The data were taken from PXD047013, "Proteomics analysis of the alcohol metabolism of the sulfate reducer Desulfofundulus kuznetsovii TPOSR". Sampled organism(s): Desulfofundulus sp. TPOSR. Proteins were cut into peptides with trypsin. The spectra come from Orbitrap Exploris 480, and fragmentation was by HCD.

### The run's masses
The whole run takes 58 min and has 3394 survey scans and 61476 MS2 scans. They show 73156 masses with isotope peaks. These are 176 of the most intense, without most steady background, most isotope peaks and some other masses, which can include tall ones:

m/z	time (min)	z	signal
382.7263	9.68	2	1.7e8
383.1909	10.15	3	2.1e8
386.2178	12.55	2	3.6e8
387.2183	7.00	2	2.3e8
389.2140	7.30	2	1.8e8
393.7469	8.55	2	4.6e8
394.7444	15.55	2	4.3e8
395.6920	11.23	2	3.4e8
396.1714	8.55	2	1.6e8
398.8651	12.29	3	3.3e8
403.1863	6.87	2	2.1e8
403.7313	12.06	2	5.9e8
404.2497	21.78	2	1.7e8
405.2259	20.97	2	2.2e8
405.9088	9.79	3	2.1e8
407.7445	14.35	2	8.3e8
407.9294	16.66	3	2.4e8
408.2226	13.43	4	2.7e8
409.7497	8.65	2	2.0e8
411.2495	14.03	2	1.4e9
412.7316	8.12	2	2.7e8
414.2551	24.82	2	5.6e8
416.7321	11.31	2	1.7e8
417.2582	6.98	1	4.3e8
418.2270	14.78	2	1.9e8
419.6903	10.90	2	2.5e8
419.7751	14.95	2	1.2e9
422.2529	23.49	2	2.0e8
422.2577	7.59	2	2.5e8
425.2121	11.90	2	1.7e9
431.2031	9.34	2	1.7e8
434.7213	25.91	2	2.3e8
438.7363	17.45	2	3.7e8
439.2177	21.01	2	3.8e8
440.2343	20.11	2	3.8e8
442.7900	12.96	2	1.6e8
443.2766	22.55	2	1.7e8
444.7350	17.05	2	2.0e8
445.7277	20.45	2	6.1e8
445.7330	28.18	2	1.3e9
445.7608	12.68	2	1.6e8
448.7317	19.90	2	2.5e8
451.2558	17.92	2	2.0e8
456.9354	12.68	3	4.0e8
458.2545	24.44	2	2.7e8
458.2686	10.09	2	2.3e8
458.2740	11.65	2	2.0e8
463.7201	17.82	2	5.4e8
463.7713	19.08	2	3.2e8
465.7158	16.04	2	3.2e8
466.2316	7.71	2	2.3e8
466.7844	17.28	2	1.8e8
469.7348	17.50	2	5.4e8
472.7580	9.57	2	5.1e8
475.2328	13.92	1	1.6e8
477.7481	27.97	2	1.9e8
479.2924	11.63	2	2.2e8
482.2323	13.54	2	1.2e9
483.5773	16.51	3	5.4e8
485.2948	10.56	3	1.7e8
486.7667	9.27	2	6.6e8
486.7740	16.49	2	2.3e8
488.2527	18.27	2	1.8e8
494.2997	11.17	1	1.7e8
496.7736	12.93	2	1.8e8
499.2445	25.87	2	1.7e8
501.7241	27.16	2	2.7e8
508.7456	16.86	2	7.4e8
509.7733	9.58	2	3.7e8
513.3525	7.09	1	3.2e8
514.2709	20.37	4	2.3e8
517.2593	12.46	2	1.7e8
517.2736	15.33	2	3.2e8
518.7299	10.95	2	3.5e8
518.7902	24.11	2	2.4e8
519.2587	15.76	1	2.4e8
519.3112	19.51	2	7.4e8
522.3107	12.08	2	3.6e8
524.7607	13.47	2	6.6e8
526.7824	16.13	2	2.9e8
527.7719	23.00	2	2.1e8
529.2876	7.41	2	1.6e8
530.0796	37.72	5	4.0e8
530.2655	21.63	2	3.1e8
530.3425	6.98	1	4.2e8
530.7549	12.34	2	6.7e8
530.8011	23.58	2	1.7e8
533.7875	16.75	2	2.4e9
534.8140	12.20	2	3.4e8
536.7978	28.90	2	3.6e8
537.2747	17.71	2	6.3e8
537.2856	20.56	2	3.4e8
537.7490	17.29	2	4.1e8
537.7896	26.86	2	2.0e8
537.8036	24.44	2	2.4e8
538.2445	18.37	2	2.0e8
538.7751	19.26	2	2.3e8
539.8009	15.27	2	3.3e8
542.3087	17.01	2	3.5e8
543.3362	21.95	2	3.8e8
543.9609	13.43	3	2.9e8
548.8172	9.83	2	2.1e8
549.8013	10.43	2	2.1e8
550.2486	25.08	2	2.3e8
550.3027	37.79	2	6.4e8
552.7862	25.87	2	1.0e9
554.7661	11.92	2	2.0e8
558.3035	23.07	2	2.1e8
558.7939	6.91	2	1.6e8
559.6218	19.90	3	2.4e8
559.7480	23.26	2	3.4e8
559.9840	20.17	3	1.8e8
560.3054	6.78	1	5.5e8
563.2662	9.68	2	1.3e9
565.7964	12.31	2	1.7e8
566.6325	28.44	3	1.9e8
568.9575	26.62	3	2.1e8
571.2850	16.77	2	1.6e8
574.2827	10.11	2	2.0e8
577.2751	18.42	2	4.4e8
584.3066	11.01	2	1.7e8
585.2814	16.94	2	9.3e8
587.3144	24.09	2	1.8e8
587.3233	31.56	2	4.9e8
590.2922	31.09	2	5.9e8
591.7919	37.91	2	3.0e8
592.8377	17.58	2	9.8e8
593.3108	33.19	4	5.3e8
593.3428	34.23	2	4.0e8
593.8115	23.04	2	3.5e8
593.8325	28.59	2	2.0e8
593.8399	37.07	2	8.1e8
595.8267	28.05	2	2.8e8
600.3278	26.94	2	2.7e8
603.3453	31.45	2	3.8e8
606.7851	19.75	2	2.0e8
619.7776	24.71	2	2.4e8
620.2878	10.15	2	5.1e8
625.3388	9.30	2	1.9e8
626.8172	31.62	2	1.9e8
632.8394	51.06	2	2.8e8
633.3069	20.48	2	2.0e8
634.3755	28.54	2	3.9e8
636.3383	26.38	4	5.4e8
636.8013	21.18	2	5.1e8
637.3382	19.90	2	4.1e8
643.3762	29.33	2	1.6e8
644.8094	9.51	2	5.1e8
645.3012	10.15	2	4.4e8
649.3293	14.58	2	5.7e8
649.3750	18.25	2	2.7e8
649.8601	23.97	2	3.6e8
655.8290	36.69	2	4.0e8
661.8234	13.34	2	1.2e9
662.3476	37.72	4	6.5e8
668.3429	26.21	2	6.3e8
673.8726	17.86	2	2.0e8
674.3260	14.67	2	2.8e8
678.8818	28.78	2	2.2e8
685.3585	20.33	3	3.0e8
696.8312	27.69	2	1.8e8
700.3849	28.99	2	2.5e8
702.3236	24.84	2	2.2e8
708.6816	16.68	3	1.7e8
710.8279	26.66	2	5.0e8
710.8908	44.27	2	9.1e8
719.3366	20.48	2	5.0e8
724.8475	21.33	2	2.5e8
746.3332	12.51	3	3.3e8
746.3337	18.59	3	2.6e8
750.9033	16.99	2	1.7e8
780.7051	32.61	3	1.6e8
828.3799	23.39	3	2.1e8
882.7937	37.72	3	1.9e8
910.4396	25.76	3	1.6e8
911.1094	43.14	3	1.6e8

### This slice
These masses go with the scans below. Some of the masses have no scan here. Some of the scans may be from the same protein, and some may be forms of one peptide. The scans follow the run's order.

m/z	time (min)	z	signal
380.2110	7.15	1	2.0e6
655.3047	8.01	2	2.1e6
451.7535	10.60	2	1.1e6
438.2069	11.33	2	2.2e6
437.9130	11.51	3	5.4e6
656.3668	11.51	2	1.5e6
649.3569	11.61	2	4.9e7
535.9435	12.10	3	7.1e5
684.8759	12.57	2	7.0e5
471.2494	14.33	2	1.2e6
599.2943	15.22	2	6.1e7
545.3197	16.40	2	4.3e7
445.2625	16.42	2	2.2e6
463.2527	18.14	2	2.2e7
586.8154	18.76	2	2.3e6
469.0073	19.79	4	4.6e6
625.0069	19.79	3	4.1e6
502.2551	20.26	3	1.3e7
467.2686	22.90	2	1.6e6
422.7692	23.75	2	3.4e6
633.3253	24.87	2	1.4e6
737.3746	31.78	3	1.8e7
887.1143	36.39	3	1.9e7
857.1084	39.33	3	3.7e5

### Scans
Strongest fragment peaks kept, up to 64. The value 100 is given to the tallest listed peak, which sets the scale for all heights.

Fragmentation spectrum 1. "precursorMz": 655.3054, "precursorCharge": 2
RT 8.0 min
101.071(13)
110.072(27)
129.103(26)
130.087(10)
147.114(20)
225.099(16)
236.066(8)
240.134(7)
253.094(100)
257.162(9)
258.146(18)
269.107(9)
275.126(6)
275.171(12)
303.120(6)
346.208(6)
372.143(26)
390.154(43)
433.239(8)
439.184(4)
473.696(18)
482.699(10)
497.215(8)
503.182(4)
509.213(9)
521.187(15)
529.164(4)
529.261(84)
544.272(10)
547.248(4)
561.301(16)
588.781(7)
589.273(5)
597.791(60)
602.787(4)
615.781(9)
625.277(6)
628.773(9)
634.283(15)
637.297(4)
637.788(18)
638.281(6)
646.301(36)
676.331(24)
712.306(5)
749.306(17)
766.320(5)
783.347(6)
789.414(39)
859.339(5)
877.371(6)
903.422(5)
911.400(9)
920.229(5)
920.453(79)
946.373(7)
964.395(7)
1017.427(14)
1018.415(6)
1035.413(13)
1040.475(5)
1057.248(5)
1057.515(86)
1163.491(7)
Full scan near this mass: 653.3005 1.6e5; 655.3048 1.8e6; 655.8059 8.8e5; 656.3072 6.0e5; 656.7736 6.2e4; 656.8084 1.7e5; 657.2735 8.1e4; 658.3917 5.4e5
Marked peaks:
y1 +K 147.114
y2 +Q 275.171
y3 +A 346.208
y4 +S 433.239
y5 +Q 561.301
y6 +D 676.331
y7 +L 789.414
y8 +M 920.453
y9 +H 1057.515
y9^2 529.261
y10^2 +H 597.791
b2 +DH 253.094
b3 +H 390.154
b4 +M 521.187
b5 +L 634.283
b6 +D 749.306
b7 +Q 877.371
b7^2 439.184
b8 +S 964.395
b8^2 482.699
b10 +AQ 1163.491
y1-H2O 129.103
y1-NH3 130.087
y2-H2O 257.162
y2-NH3 258.146
y5-NH3 544.272
y8-NH3 903.422
y9-NH3 1040.475
y10-H2O^2 588.781
y10-NH3^2 589.273
b3-H2O 372.143
b4-H2O 503.182
b7-H2O 859.339
b8-H2O 946.373
b8-H2O^2 473.696
b9-H2O 1017.427
b9-NH3 1018.415
b9-H2O^2 509.213
a2 225.099
parent-H2O^2 646.301
int(HM) 269.107
int(HH) 275.126
imm Q 101.071
imm H 110.072
Possible peptides:
- DHHMLDQSAQK - 99%

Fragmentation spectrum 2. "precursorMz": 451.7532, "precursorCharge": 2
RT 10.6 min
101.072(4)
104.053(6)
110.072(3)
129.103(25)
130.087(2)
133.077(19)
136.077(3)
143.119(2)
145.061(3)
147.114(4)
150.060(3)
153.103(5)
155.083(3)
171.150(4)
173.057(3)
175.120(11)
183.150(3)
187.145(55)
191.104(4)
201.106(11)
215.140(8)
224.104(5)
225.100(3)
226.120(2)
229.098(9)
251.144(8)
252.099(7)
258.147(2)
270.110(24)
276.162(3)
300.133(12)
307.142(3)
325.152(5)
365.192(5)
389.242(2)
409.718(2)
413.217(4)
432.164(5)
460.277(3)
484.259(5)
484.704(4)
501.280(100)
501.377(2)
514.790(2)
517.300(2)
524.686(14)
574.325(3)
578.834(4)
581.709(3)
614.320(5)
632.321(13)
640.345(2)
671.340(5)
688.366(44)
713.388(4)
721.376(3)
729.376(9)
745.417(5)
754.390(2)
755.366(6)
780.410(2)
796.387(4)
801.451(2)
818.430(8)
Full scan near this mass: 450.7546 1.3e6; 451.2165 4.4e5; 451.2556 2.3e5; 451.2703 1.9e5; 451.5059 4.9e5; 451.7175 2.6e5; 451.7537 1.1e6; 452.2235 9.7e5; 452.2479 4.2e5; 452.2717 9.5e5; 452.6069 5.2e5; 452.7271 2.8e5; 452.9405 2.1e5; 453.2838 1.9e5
Marked peaks:
y1 +K 147.114
y3 +IE 389.242
y4 +A 460.277
y5 +N 574.325
y6 +N 688.366
y7 +I 801.451
b2 +TI 215.140
y1-H2O 129.103
y1-NH3 130.087
y2-H2O 258.147
y6-NH3 671.340
a2 187.145
int(NNA) 300.133
int(INNA) 413.217
Possible peptides:
- TINNAIEK - 99%

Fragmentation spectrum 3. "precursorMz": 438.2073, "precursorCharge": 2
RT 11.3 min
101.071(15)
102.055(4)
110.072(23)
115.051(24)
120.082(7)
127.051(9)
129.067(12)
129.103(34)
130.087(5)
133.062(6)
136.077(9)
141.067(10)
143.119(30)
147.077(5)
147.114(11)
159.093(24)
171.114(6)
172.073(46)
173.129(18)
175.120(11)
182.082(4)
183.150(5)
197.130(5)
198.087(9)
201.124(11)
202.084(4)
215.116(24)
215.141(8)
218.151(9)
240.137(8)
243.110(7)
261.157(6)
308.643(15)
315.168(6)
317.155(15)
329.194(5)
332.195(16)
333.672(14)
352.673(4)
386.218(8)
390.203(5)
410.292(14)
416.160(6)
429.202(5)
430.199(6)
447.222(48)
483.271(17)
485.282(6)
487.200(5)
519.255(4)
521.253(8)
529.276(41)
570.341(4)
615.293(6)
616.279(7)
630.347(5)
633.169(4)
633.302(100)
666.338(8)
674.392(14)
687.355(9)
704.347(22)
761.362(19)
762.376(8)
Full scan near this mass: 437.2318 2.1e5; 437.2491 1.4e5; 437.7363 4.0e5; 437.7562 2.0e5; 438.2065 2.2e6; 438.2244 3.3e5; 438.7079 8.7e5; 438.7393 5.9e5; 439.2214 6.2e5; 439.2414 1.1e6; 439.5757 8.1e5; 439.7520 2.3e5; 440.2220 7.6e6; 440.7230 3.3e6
Marked peaks:
y1 +K 147.114
y2 +A 218.151
y3 +N 332.195
y4 +D 447.222
y5 +W 633.302
y5^2 317.155
y6 +A 704.347
y6^2 352.673
y7 +G 761.362
b2 +GG 115.051
b3 +G 172.073
b4 +A 243.110
y1-H2O 129.103
y1-NH3 130.087
y2-NH3 201.124
y3-NH3 315.168
y4-NH3 430.199
y5-H2O 615.293
y5-NH3 616.279
y5-NH3^2 308.643
a4 215.116
parent-H2O^2 429.202
int(GA-CO) 101.071
int(GA) 129.067
int(WDN) 416.160
int(AWDN) 487.200
imm W 159.093
Possible peptides:
- GGGAWDNAK - 99%

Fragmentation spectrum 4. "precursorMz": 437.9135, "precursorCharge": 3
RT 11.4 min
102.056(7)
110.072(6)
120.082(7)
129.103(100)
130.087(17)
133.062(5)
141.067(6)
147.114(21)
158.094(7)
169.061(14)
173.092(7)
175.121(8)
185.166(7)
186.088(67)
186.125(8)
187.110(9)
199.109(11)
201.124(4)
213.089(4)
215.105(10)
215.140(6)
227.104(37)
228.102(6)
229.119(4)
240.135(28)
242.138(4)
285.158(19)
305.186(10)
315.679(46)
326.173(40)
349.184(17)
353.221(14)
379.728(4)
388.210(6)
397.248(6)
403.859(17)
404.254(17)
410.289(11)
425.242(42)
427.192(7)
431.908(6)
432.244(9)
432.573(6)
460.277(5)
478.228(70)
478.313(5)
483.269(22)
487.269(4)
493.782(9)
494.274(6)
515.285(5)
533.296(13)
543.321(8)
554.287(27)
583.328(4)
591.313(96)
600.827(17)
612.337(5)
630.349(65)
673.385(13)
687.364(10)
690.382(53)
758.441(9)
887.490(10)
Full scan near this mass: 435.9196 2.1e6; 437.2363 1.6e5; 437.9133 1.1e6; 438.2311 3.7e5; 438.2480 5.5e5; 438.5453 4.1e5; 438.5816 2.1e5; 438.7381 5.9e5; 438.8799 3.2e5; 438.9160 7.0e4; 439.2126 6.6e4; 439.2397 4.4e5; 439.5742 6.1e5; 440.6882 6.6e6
Marked peaks: -
Possible peptides: no peptide assigned

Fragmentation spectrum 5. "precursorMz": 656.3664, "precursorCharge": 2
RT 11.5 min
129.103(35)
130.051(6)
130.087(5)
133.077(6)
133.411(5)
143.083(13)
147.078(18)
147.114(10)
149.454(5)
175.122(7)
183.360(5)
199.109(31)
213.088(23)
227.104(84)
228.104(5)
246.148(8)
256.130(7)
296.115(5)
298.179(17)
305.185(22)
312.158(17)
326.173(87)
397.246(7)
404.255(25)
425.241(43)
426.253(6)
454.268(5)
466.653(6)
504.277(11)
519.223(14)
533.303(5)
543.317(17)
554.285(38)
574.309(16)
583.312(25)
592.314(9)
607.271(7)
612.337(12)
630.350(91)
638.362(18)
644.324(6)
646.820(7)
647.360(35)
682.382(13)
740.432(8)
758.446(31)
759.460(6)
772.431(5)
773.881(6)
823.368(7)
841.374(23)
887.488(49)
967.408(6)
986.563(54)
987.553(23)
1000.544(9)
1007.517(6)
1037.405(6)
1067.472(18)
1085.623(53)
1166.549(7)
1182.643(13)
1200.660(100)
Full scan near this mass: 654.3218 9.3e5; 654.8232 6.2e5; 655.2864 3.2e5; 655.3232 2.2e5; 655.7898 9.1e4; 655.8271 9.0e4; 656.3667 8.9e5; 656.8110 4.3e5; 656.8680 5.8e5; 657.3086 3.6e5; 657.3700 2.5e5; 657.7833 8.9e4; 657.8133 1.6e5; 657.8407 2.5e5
Marked peaks: -
Possible peptides: unidentified

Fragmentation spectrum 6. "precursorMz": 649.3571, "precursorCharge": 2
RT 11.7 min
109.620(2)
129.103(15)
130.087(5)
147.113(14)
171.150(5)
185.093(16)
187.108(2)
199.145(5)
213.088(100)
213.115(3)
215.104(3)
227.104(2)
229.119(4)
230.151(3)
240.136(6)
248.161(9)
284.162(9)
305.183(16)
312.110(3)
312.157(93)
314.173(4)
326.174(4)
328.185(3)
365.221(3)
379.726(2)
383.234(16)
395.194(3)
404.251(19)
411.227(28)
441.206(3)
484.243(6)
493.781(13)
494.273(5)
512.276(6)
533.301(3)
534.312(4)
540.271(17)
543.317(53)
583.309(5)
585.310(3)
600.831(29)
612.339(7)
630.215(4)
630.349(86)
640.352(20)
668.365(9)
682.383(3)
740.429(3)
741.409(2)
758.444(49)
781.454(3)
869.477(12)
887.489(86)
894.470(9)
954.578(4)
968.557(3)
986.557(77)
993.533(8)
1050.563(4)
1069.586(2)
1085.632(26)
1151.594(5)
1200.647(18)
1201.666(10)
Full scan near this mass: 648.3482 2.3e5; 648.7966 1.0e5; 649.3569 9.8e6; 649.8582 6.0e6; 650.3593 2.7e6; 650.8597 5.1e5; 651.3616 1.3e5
Marked peaks:
y1 +K 147.113
y2 +T 248.161
y3 +G 305.183
y4 +V 404.251
y5 +E 533.301
y6 +P 630.349
y7 +K 758.444
y7^2 379.726
y8 +E 887.489
y9 +V 986.557
y9^2 493.781
y10 +V 1085.632
y10^2 543.317
y11 +D 1200.647
y11^2 600.831
b2 +PD 213.088
b3 +V 312.157
b4 +V 411.227
b5 +E 540.271
b6 +K 668.365
b8 +PE 894.470
b9 +V 993.533
b10 +G 1050.563
b11 +T 1151.594
y1-H2O 129.103
y1-NH3 130.087
y2-H2O 230.151
y6-H2O 612.339
y7-H2O 740.429
y8-H2O 869.477
y9-H2O 968.557
y10-H2O^2 534.312
b6-NH3^2 326.174
a2 185.093
a3 284.162
a4 383.234
a5 512.276
parent-H2O^2 640.352
int(VV-CO) 171.150
int(DV-CO) 187.108
int(VV) 199.145
int(DV) 215.104
int(PE) 227.104
int(VE) 229.119
int(DVV) 314.173
int(EKPE) 484.243
Possible peptides:
- PDVVEKPEVGTK - 99%

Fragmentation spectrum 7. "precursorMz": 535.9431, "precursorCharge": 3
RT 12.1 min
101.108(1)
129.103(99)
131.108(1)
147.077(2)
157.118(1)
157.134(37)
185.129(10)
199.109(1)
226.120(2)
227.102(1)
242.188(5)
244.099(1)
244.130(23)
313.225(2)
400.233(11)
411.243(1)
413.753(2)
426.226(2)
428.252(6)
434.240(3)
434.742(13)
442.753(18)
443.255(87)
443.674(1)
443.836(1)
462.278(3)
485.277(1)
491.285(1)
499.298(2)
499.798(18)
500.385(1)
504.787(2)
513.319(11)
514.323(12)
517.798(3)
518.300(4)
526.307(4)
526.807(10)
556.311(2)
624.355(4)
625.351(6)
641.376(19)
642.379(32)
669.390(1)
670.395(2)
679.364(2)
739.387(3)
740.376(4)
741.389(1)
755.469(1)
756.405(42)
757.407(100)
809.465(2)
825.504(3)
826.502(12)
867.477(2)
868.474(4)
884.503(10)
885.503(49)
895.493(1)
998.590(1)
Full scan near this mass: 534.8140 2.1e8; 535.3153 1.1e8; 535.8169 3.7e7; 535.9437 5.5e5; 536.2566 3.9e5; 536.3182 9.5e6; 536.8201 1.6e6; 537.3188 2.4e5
Marked peaks: -
Possible peptides: not identified

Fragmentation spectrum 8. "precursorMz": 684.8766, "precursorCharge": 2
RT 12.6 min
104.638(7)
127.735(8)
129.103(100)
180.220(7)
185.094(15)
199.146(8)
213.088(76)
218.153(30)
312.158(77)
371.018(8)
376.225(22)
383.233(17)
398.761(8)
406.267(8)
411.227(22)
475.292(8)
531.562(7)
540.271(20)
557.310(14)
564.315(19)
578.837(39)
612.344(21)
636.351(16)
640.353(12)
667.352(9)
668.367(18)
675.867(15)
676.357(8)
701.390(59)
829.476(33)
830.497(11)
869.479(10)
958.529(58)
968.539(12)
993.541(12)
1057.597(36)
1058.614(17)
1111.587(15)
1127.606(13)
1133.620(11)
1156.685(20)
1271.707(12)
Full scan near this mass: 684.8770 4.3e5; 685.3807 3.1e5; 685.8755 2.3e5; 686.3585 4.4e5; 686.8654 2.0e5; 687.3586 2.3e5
Relative to scan 6, this peptide measures about 71.04 Da heavier. The peaks in common include that scan's b2, b3, b4, b5, b6 and b9. Shifted by that mass: that scan's y1 to 218.153 (y2 here), y3 to 376.225 (y4 here), y4 to 475.292 (y5 here), y6 to 701.390 (y7 here), y7 to 829.476 (y8 here).
Marked peaks:
y2 +KA 218.153
y4 +GT 376.225
y5 +V 475.292
y7 +PE 701.390
y8 +K 829.476
y9 +E 958.529
y10 +V 1057.597
y11^2 +V 578.837
y12 +D 1271.707
y12^2 636.351
b2 +PD 213.088
b3 +V 312.158
b4 +V 411.227
b5 +E 540.271
b6 +K 668.367
b9 +PEV 993.541
b12^2 +GTK 640.353
a2 185.094
a4 383.233
parent-H2O^2 675.867
int(VV) 199.146
int(PEVGTK) 612.344
Possible peptides:
- PDVVEKPEVGTKA - 99%

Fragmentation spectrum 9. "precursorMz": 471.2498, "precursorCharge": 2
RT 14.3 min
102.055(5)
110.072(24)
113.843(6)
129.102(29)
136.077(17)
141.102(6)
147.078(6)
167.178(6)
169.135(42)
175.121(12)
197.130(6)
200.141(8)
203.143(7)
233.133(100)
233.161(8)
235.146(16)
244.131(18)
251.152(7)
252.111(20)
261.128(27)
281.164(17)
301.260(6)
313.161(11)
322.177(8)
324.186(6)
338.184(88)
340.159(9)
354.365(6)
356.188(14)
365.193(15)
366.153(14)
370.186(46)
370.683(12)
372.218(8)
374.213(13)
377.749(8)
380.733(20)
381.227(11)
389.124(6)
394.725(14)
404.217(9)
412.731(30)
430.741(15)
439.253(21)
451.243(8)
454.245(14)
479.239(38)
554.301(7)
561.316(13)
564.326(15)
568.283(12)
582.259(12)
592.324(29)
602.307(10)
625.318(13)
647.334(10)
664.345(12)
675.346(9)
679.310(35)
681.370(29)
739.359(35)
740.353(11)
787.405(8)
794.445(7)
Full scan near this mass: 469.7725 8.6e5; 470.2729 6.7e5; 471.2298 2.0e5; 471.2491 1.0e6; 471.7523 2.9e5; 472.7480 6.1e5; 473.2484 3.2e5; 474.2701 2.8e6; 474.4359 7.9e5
Marked peaks:
y2 +IA 203.143
y4 +HN 454.245
y5 +N 568.283
y6 +I 681.370
y7 +I 794.445
b2 +M(+15.99)I 261.128
b3 +I 374.213
b5 +NH 625.318
b5^2 313.161
b6 +N 739.359
b6^2 370.186
y6-NH3 664.345
b2-CH4SO 197.130
b5-CH4SO 561.316
a2 233.133
parent-CH4SO^2 439.253
int(INH) 365.193
int(NHN) 366.153
int(INHN) 479.239
imm H 110.072
Possible peptides:
- M(+15.99)IINHNIA - 99%

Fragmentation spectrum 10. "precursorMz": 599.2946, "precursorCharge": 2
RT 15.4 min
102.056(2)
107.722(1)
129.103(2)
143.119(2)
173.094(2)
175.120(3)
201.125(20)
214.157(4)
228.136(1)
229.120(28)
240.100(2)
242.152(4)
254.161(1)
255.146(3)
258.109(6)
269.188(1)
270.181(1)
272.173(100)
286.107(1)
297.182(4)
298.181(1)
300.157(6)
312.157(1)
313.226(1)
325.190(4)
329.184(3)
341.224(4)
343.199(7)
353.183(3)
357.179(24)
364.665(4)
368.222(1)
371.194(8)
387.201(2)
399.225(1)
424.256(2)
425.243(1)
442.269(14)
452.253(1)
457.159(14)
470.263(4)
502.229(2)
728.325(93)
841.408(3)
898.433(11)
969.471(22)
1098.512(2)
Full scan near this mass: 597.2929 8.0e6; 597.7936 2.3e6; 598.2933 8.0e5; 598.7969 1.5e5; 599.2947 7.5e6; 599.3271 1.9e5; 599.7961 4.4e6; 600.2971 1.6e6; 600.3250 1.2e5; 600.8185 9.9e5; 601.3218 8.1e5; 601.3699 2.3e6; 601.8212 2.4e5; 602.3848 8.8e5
Marked peaks:
y1 +R 175.120
y2 +P 272.173
y3 +D 387.201
y4 +D 502.229
y6 +PE 728.325
y6^2 364.665
y7 +I 841.408
y8 +G 898.433
y9 +A 969.471
y10 +E 1098.512
b2 +VE 229.120
b3 +A 300.157
b4 +G 357.179
b5 +I 470.263
y2-H2O 254.161
y2-NH3 255.146
b5-H2O 452.253
a2 201.125
a4 329.184
a5 442.269
int(EAG-H2O) 240.100
int(AGI) 242.152
int(EAG) 258.109
int(EAGI) 371.194
int(PEDD) 457.159
imm E 102.056
Possible peptides:
- VEAGIPEDDPR - 99%

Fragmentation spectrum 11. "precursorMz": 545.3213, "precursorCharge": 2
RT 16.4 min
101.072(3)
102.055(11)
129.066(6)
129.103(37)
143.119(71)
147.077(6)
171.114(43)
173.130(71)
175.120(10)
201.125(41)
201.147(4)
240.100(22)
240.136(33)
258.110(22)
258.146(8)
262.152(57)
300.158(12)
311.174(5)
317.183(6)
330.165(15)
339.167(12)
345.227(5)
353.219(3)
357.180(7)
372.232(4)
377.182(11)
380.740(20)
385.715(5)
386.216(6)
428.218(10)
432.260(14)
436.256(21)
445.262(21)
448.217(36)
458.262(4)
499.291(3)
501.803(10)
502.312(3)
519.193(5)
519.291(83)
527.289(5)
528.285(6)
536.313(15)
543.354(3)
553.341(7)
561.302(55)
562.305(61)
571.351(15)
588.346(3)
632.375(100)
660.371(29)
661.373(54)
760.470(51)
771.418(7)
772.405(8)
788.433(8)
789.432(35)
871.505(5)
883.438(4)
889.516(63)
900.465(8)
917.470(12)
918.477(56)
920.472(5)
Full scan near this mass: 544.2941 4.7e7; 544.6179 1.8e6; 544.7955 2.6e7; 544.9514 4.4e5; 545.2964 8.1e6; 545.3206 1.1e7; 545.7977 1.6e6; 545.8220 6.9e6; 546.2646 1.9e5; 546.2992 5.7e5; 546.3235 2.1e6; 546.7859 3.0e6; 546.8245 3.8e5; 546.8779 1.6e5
Marked peaks:
y1 +R 175.120
y3 +GL 345.227
y4 +S 432.260
y5 +S 519.291
y6 +L 632.375
y7 +K 760.470
y7^2 380.740
y8 +E 889.516
y8^2 445.262
y9^2 +L 501.803
b2 +SL 201.125
b3 +E 330.165
b4 +K 458.262
b5 +L 571.351
y8-H2O 871.505
y8-H2O^2 436.256
b5-H2O 553.341
a2 173.130
a5 543.354
parent-H2O^2 536.313
int(GL-CO) 143.119
int(GL) 171.114
int(EK-H2O) 240.136
int(EK) 258.146
imm E 102.055
Possible peptides:
- SLEKLSSGLR - 99%

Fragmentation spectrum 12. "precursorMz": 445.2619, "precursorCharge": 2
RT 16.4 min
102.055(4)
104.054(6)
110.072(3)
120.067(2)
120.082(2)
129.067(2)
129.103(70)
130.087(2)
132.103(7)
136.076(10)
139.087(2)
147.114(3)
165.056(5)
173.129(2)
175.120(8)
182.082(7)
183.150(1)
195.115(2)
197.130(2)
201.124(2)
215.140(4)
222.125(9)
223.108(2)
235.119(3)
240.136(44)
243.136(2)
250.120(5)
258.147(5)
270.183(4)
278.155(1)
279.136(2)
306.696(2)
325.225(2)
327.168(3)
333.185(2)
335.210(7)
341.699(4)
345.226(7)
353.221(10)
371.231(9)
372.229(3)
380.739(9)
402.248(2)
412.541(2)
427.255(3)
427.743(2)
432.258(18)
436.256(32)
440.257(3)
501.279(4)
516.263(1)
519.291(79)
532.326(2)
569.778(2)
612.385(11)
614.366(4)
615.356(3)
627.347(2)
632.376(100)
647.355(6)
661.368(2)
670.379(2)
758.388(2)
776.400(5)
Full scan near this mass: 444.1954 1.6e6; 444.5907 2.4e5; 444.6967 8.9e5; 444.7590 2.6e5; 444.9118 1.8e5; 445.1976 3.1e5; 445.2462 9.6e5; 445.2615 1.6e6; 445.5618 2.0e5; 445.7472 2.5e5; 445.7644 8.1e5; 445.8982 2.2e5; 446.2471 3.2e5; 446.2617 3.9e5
Compared with scan 11, this peptide measures about 200.12 Da lighter. The two peak together, so the shorter may have broken off the longer in the ion source. Recurring here: scan 11's y1, y3, y4, y5, y6 and y7^2. Moved by the same mass: that scan's b4 to 258.147 (b2 here), b5 to 371.231 (b3 here).
Marked peaks:
y1 +R 175.120
y3 +GL 345.226
y4 +S 432.258
y5 +S 519.291
y6 +L 632.376
y7^2 +K 380.739
b2 +EK 258.147
b3 +L 371.231
y5-H2O 501.279
y6-H2O 614.366
y7-NH3^2 372.229
b2-H2O 240.136
b3-H2O 353.221
b4-H2O 440.257
a1 102.055
parent-H2O^2 436.256
int(LS-CO) 173.129
int(LS) 201.124
Possible peptides:
- EKLSSGLR - 99%

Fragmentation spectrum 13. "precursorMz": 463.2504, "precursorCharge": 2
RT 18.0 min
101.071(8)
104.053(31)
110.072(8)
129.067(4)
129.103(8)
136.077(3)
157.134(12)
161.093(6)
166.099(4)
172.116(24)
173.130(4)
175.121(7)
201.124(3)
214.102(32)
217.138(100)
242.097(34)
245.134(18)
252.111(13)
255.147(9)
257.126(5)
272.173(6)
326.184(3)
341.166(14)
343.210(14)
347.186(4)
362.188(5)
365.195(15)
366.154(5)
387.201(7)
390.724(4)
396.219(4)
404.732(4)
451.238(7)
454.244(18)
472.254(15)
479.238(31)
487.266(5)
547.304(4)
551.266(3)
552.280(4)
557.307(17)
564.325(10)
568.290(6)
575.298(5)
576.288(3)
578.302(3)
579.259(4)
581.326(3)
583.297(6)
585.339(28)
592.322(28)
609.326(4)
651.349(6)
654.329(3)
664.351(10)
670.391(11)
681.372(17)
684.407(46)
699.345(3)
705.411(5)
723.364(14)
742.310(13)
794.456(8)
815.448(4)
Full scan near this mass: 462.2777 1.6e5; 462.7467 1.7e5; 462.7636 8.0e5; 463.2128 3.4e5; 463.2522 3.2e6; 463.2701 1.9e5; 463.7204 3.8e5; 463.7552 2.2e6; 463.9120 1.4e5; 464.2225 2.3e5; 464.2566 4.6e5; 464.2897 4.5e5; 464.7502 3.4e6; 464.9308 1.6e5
Relative to scan 9, this peptide measures about 16.00 Da lighter. Recurring here: that scan's y4, y5, y6 and y7. Shifted by that mass, divided by the ion's charge: scan 9's b2 to 245.134, b5 to 609.326, b6 to 723.364, b6^2 to 362.188.
Marked peaks:
y4 454.244
y5 +N 568.290
y6 +I 681.372
y7 +I 794.456
b2 +MI 245.134
b5 +INH 609.326
b6 +N 723.364
b6^2 362.188
y5-NH3 551.266
y6-NH3 664.351
a2 217.138
a5 581.326
int(INH) 365.195
int(NHN) 366.154
int(INHN) 479.238
imm M 104.053
imm H 110.072
Possible peptides:
- MIINHNIA - 99%

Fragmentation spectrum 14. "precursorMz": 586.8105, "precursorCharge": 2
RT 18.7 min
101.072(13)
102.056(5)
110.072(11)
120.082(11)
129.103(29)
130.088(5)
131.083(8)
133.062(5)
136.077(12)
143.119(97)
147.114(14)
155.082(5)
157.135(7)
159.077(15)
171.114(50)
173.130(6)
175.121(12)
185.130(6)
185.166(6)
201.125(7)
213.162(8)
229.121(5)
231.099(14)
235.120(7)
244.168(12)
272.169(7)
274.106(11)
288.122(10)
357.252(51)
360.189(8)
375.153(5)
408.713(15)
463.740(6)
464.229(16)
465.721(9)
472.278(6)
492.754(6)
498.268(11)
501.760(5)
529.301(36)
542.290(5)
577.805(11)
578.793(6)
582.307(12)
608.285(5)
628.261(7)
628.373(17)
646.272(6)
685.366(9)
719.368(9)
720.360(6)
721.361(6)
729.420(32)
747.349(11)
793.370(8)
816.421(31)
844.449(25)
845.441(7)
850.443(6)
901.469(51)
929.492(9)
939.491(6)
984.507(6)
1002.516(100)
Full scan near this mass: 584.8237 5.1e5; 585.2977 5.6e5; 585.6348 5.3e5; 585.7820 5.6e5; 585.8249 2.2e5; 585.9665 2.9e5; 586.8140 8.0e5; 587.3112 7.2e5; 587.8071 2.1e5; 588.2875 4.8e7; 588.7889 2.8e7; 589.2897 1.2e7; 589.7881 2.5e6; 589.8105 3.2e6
Marked peaks:
y1 +K 147.114
y3 +PL 357.252
y4 +D 472.278
y5 +G 529.301
y6 +V 628.373
y7 +T 729.420
y8 +D 844.449
y9 +G 901.469
y10 +T 1002.516
y10^2 501.760
b2 +AV 171.114
y1-H2O 129.103
y1-NH3 130.088
y10-H2O 984.507
y10-H2O^2 492.754
y11-H2O^2 542.290
a2 143.119
a3 244.168
parent-H2O^2 577.805
int(TG-CO) 131.083
int(TG) 159.077
int(VT-CO) 173.130
int(VT) 201.125
int(TGD) 274.106
int(TGDT) 375.153
Possible peptides:
- AVTGDTVGDPLK - 90%

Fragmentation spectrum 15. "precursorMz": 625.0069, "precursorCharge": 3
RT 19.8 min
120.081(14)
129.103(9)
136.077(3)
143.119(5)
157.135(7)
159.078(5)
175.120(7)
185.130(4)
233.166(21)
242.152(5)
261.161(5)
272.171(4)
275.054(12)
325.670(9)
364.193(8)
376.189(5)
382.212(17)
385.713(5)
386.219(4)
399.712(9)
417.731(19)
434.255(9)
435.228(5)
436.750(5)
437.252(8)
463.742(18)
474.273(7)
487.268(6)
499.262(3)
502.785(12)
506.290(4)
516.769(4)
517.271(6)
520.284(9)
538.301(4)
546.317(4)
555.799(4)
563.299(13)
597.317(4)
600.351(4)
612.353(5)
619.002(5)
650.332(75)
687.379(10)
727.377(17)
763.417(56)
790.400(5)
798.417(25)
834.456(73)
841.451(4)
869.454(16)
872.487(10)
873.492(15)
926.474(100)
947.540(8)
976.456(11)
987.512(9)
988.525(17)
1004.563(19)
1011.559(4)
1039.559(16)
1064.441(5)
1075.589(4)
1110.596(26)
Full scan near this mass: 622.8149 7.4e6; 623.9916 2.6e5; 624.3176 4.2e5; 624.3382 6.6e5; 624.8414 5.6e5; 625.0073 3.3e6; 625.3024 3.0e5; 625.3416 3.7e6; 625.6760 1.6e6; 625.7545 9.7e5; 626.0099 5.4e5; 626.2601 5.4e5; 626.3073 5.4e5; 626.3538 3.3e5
Marked peaks:
y1 +R 175.120
y3 +KM 434.255
y4 +E 563.299
y5 +S 650.332
y5^2 325.670
y6 +I 763.417
y6^2 382.212
y7 +A 834.456
y7^2 417.731
y8 +L 947.540
y8^2 474.273
y9 +G 1004.563
y9^2 502.785
y10^2 +A 538.301
b6 612.353
b7 +D 727.377
b7^2 364.193
b8 +A 798.417
b8^2 399.712
b9 +A 869.454
b9^2 435.228
b10 +G 926.474
b10^2 463.742
b11 +L 1039.559
b11^2 520.284
b12 +A 1110.596
b12^2 555.799
a11 1011.559
parent-H2O^3 619.002
int(LA-CO) 157.135
int(LA) 185.130
int(AGL) 242.152
Possible peptides:
- IVRAGDDAAGLAISEKMR - 99%

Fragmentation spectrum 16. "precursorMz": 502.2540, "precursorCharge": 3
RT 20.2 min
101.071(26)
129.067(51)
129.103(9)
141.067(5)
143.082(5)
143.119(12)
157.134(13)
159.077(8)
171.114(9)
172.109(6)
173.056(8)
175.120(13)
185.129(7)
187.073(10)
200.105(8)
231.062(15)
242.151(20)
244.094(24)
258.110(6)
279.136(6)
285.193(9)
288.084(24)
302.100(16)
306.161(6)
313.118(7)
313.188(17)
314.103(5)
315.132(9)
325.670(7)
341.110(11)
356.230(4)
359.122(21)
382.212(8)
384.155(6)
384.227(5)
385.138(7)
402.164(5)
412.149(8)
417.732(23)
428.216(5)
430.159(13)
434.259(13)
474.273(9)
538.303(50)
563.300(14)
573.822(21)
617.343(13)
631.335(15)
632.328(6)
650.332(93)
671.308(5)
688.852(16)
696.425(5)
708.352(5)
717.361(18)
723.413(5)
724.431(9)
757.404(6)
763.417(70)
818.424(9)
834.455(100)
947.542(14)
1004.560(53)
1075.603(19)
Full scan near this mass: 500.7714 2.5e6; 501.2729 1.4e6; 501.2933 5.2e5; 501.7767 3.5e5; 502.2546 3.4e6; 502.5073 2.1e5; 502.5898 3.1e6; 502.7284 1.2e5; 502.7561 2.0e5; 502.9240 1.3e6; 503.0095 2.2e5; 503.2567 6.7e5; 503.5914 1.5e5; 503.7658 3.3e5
Against scan 15, this peptide measures about 368.26 Da lighter. Shared peaks include that scan's y6, y6^2, y7, y7^2, y8, y8^2, y9 and y10^2. Shifted by that mass: that scan's b6 to 244.094 (b3 here), b7 to 359.122 (b4 here), b8 to 430.159 (b5 here), b11 to 671.308 (b8 here).
Marked peaks:
y1 +R 175.120
y2 +M 306.161
y3 +K 434.259
y4 +E 563.300
y5 +S 650.332
y5^2 325.670
y6 +I 763.417
y6^2 382.212
y7 +A 834.455
y7^2 417.732
y8 +L 947.542
y8^2 474.273
y9 +G 1004.560
y10 +A 1075.603
y10^2 538.303
y11^2 +A 573.822
y12^2 +D 631.335
y13^2 +D 688.852
y14^2 +G 717.361
b2 +AG 129.067
b3 +D 244.094
b4 +D 359.122
b5 +A 430.159
b8 +AGL 671.308
y5-H2O 632.328
y14-H2O^2 708.352
b4-H2O 341.110
b5-H2O 412.149
a2 101.071
a5 402.164
int(AA) 143.082
int(GL-CO) 143.119
int(LA-CO) 157.134
int(DA-CO) 159.077
int(GL) 171.114
int(GD) 173.056
int(LA) 185.129
int(DA) 187.073
int(AAG) 200.105
int(DD) 231.062
int(AGL) 242.151
int(DAA) 258.110
int(GDD) 288.084
int(DDA) 302.100
int(AAGL) 313.188
int(DAAG) 315.132
Possible peptides:
- AGDDAAGLAISEKMR - 99%

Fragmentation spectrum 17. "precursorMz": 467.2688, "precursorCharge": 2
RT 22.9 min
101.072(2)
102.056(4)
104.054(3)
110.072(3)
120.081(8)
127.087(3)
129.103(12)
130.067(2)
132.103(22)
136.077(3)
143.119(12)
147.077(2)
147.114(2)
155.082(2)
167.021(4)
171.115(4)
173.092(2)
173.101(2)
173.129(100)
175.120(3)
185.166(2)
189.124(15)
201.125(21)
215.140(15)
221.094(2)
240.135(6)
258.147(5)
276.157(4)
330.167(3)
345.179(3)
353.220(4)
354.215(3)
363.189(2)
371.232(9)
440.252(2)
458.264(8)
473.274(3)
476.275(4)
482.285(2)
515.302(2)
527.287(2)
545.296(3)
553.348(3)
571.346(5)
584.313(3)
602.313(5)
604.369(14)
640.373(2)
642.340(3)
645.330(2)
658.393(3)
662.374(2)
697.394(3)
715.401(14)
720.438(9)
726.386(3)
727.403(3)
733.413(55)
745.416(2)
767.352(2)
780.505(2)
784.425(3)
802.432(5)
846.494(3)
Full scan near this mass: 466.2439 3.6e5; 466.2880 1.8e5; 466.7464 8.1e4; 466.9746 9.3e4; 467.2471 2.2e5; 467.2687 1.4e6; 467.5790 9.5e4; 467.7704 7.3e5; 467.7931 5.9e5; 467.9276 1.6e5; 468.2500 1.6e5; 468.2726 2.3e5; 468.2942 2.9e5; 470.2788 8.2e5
Against scan 11, this peptide measures about 156.10 Da lighter. The peaks in common include that scan's b2, b3, b4 and b5. Moved by the same mass: that scan's y3 to 189.124 (y2 here), y4 to 276.157 (y3 here), y5 to 363.189 (y4 here), y6 to 476.275 (y5 here), y7 to 604.369 (y6 here).
Marked peaks:
y1 +L 132.103
y2 +G 189.124
y3 +S 276.157
y4 +S 363.189
y5 +L 476.275
y6 +K 604.369
y7 +E 733.413
y8 +L 846.494
b2 +SL 201.125
b3 +E 330.167
b4 +K 458.264
b5 +L 571.346
b7 +SS 745.416
b8 +G 802.432
y2-H2O 171.115
y3-H2O 258.147
y4-H2O 345.179
y7-H2O 715.401
b4-H2O 440.252
b6-H2O 640.373
b7-H2O 727.403
b8-H2O 784.425
a2 173.129
int(LEK-H2O) 353.220
int(LEK) 371.232
imm E 102.056
Possible peptides:
- SLEKLSSGL - 99%

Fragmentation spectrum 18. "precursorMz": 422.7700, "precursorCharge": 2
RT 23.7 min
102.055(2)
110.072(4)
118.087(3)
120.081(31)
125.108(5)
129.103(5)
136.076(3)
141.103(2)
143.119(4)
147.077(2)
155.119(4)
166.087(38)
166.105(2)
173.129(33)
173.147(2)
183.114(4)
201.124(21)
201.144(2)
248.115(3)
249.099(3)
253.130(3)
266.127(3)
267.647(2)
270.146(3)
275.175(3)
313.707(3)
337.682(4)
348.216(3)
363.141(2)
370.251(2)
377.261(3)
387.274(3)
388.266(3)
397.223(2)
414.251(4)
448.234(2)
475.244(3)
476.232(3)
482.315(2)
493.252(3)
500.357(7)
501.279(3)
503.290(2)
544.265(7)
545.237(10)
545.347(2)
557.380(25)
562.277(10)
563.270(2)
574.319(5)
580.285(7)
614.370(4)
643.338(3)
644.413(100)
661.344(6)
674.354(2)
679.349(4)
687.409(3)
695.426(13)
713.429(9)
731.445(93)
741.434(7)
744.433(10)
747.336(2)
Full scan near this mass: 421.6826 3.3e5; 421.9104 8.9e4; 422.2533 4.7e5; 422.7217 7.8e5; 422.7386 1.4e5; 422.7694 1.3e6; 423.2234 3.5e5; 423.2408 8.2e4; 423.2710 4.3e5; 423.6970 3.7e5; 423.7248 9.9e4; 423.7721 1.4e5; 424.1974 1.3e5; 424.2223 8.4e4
Marked peaks:
y1 +V 118.087
y3 +RI 387.274
y4 +L 500.357
y5 +G 557.380
y6 +S 644.413
y7 +S 731.445
b2 +LS 201.124
b6 614.370
y3-NH3 370.251
y6-H2O^2 313.707
y7-H2O 713.429
b2-H2O 183.114
b3-H2O 270.146
a2 173.129
parent-NH3^2 414.251
Possible peptides:
- LSSGLRIV - 99%

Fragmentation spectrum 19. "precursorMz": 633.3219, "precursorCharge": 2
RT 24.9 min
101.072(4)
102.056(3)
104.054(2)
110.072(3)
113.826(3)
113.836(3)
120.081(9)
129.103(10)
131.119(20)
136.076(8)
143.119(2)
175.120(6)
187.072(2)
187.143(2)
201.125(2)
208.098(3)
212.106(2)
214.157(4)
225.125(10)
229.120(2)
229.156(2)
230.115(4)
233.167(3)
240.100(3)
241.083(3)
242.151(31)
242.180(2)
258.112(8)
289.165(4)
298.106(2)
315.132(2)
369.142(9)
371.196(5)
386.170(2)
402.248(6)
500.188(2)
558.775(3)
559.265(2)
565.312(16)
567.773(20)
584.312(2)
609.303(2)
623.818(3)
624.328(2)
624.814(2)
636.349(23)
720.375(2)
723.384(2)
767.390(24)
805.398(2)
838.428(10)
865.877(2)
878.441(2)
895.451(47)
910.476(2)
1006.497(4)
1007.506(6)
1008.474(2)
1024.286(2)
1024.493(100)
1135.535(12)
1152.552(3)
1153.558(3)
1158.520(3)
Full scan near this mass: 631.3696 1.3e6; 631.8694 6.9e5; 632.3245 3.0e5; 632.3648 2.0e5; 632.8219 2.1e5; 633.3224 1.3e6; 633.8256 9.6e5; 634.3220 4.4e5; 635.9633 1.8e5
Marked peaks:
y1 +R 175.120
y2 +N 289.165
y3 +L 402.248
y4 +Y 565.312
y5 +A 636.349
y6 +M 767.390
y7 +A 838.428
y8 +G 895.451
y9 +E 1024.493
y10 +Q 1152.552
b2 +IQ 242.151
b3 +E 371.196
y10-NH3 1135.535
y10-H2O^2 567.773
b2-NH3 225.125
a2 214.157
parent-NH3^2 624.814
int(EG) 187.072
int(QE-CO) 230.115
int(QE-H2O) 240.100
int(QE) 258.112
int(QEG) 315.132
int(QEGA) 386.170
imm Q 101.072
imm E 102.056
imm M 104.054
imm Y 136.076
y10 iso1 1153.558
Possible peptides:
- IQEGAMAYLNR - 99%

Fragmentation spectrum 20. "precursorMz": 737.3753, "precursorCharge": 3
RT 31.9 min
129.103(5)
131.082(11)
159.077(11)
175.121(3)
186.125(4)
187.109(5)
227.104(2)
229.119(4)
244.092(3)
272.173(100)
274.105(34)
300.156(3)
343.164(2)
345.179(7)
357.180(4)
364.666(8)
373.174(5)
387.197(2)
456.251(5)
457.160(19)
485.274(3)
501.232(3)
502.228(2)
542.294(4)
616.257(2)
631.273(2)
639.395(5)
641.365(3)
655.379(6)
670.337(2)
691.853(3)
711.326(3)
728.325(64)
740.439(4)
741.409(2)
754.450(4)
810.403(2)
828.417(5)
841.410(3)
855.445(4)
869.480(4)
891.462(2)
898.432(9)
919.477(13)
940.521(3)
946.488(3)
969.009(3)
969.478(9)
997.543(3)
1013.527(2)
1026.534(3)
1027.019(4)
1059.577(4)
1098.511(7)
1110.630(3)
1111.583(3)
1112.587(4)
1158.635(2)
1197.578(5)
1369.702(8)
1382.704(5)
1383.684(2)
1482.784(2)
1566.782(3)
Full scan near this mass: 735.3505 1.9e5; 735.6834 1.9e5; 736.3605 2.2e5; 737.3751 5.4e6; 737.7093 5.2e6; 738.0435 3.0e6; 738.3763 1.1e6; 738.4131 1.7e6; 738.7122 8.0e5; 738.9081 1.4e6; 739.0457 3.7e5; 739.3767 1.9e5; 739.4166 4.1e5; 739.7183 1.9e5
Relative to scan 10, this peptide measures about 1012.53 Da heavier. The peaks in common include scan 10's y3, y4, y6, y6^2, y7, y8, y9 and y10. Moved by the same mass: scan 10's b4 to 1369.702 (b15 here), b5 to 1482.784 (b16 here).
Marked peaks:
y1 +R 175.121
y2 +P 272.173
y3 +D 387.197
y4 +D 502.228
y5 +E 631.273
y6 +P 728.325
y6^2 364.666
y7 +I 841.410
y8 +G 898.432
y9 +A 969.478
y10 +E 1098.511
y11 +V 1197.578
y13 +GK 1382.704
y13^2 691.853
y16^2 +DLV 855.445
y18^2 +GA 919.477
y19^2 +V 969.009
y20^2 +D 1026.534
b2 +SA 159.077
b3 +D 274.105
b4 +V 373.174
b6 +GA 501.232
b7 +D 616.257
b9 +LV 828.417
b11 +GK 1013.527
b12 +V 1112.587
b15 +EAG 1369.702
b16 +I 1482.784
b8-H2O 711.326
b9-H2O 810.403
a2 131.082
a4 345.179
int(GK) 186.125
int(PE) 227.104
int(DL) 229.119
int(GAD) 244.092
int(ADL) 300.156
int(ADVG) 343.164
int(GADL) 357.180
int(PEDD) 457.160
Possible peptides:
- SADVGADLVGKVEAGIPEDDPR - 99%

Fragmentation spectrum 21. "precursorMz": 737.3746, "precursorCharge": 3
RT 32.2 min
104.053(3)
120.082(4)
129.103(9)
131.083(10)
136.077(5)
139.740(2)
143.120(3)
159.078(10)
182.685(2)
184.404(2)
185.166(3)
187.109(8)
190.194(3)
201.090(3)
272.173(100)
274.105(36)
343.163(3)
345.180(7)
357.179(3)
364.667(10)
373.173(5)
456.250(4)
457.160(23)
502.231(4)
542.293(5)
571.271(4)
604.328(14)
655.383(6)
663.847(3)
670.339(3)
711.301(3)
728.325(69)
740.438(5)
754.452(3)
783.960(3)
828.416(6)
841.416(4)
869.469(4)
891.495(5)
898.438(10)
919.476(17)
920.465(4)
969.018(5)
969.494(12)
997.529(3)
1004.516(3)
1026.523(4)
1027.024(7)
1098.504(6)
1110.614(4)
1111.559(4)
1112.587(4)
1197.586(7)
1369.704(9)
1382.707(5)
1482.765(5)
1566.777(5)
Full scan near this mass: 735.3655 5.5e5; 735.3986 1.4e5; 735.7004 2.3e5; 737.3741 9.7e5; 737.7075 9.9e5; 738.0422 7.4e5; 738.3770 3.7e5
The same precursor as scan 20 and at about the same time. Shared peaks include scan 20's y7, y8, y10, y11, y13, y18^2, y19^2 and y20^2.
Marked peaks:
y2 +PR 272.173
y4 +DD 502.231
y6 +PE 728.325
y6^2 364.667
y7 +I 841.416
y8 +G 898.438
y10 +EA 1098.504
y11 +V 1197.586
y13 +GK 1382.707
y18^2 919.476
y19^2 +V 969.018
y20^2 +D 1026.523
b2 +SA 159.078
b3 +D 274.105
b4 +V 373.173
b9 828.416
b12 +GKV 1112.587
b15 +EAG 1369.704
b16 +I 1482.765
y6-NH3 711.301
a2 131.083
a4 345.180
int(EA) 201.090
int(ADVG) 343.163
int(GADL) 357.179
int(PEDD) 457.160
y20^2 iso1 1027.024
Possible peptides:
- SADVGADLVGKVEAGIPEDDPR - 99%

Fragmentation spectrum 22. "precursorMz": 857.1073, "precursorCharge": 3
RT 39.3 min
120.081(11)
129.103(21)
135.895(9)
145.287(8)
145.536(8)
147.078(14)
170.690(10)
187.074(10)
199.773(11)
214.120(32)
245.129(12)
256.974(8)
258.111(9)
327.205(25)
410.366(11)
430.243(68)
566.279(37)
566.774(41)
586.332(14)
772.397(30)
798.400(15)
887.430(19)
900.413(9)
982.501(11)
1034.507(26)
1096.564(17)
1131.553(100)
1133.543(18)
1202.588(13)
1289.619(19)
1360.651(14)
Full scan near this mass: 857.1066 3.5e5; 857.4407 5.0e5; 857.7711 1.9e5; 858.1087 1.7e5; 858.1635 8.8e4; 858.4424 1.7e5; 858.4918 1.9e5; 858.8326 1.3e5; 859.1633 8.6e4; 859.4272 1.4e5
Marked peaks:
y4 430.243
y6 +GV 586.332
y8 +GE 772.397
y9 +D 887.430
y10 +F 1034.507
y11 +P 1131.553
y11^2 566.279
y12 +A 1202.588
y13 +S 1289.619
y14 +A 1360.651
b2 +VN 214.120
b3 +I 327.205
b8 798.400
b12 1096.564
int(GE) 187.074
int(PF) 245.129
imm F 120.081
Possible peptides:
- VNIIDDGALAGGIASAPFDGEGVPTGR - 99%

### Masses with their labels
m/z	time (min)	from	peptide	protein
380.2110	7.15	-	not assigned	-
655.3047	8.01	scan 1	DHHMLDQSAQK	rpsJ
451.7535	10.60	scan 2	TINNAIEK	Flagellin (A0A1M6K292)
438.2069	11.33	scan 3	GGGAWDNAK	hppA
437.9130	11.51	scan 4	not assigned	-
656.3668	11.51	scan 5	not assigned	-
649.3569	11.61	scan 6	PDVVEKPEVGTK	Uncharacterized protein (A0A1M6DIP3)
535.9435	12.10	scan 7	not assigned	-
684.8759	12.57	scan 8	PDVVEKPEVGTKA	Uncharacterized protein (A0A1M6DIP3)
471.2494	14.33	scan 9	M(+15.99)IINHNIA	Flagellin (A0A1M6K292)
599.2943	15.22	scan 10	VEAGIPEDDPR	hppA
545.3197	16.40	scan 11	SLEKLSSGLR	Flagellin (A0A1M6K292)
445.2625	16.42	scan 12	EKLSSGLR	Flagellin (A0A1M6K292)
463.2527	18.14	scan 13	MIINHNIA	Flagellin (A0A1M6K292)
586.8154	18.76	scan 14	AVTGDTVGDPLK	hppA
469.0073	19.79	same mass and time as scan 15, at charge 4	IVRAGDDAAGLAISEKMR	Flagellin (A0A1M6K292)
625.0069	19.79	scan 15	IVRAGDDAAGLAISEKMR	Flagellin (A0A1M6K292)
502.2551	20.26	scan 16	AGDDAAGLAISEKMR	Flagellin (A0A1M6K292)
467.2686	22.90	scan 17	SLEKLSSGL	Flagellin (A0A1M6K292)
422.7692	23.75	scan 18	LSSGLRIV	Flagellin (A0A1M6K292)
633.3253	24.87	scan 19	IQEGAMAYLNR	hppA
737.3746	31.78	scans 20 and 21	SADVGADLVGKVEAGIPEDDPR	hppA
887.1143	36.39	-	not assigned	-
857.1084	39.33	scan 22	VNIIDDGALAGGIASAPFDGEGVPTGR	PmbA protein (A0A1M6GI57)

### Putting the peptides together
- Scans 2, 9, 11, 12, 13, 15, 16, 17 and 18: 8 peptides of Flagellin (SAMN02745219_02768, A0A1M6K292, Desulfofundulus thermosubterraneus). These scans cover residues 1-8, 26-53 and 315-322 of its 399 residues.
- Scans 3, 10, 14, 19, 20 and 21: 5 peptides of K(+)-insensitive pyrophosphate-energized proton pump (hppA, A0A1M6C5N9, Desulfofundulus thermosubterraneus). These scans cover residues 45-55, 179-200, 603-611 and 630-641 of its 671 residues.
- Scans 6 and 8: 2 peptides of Uncharacterized protein (SAMN02745219_00928, A0A1M6DIP3, Desulfofundulus thermosubterraneus). These scans cover residues 2-14 of its 55 residues.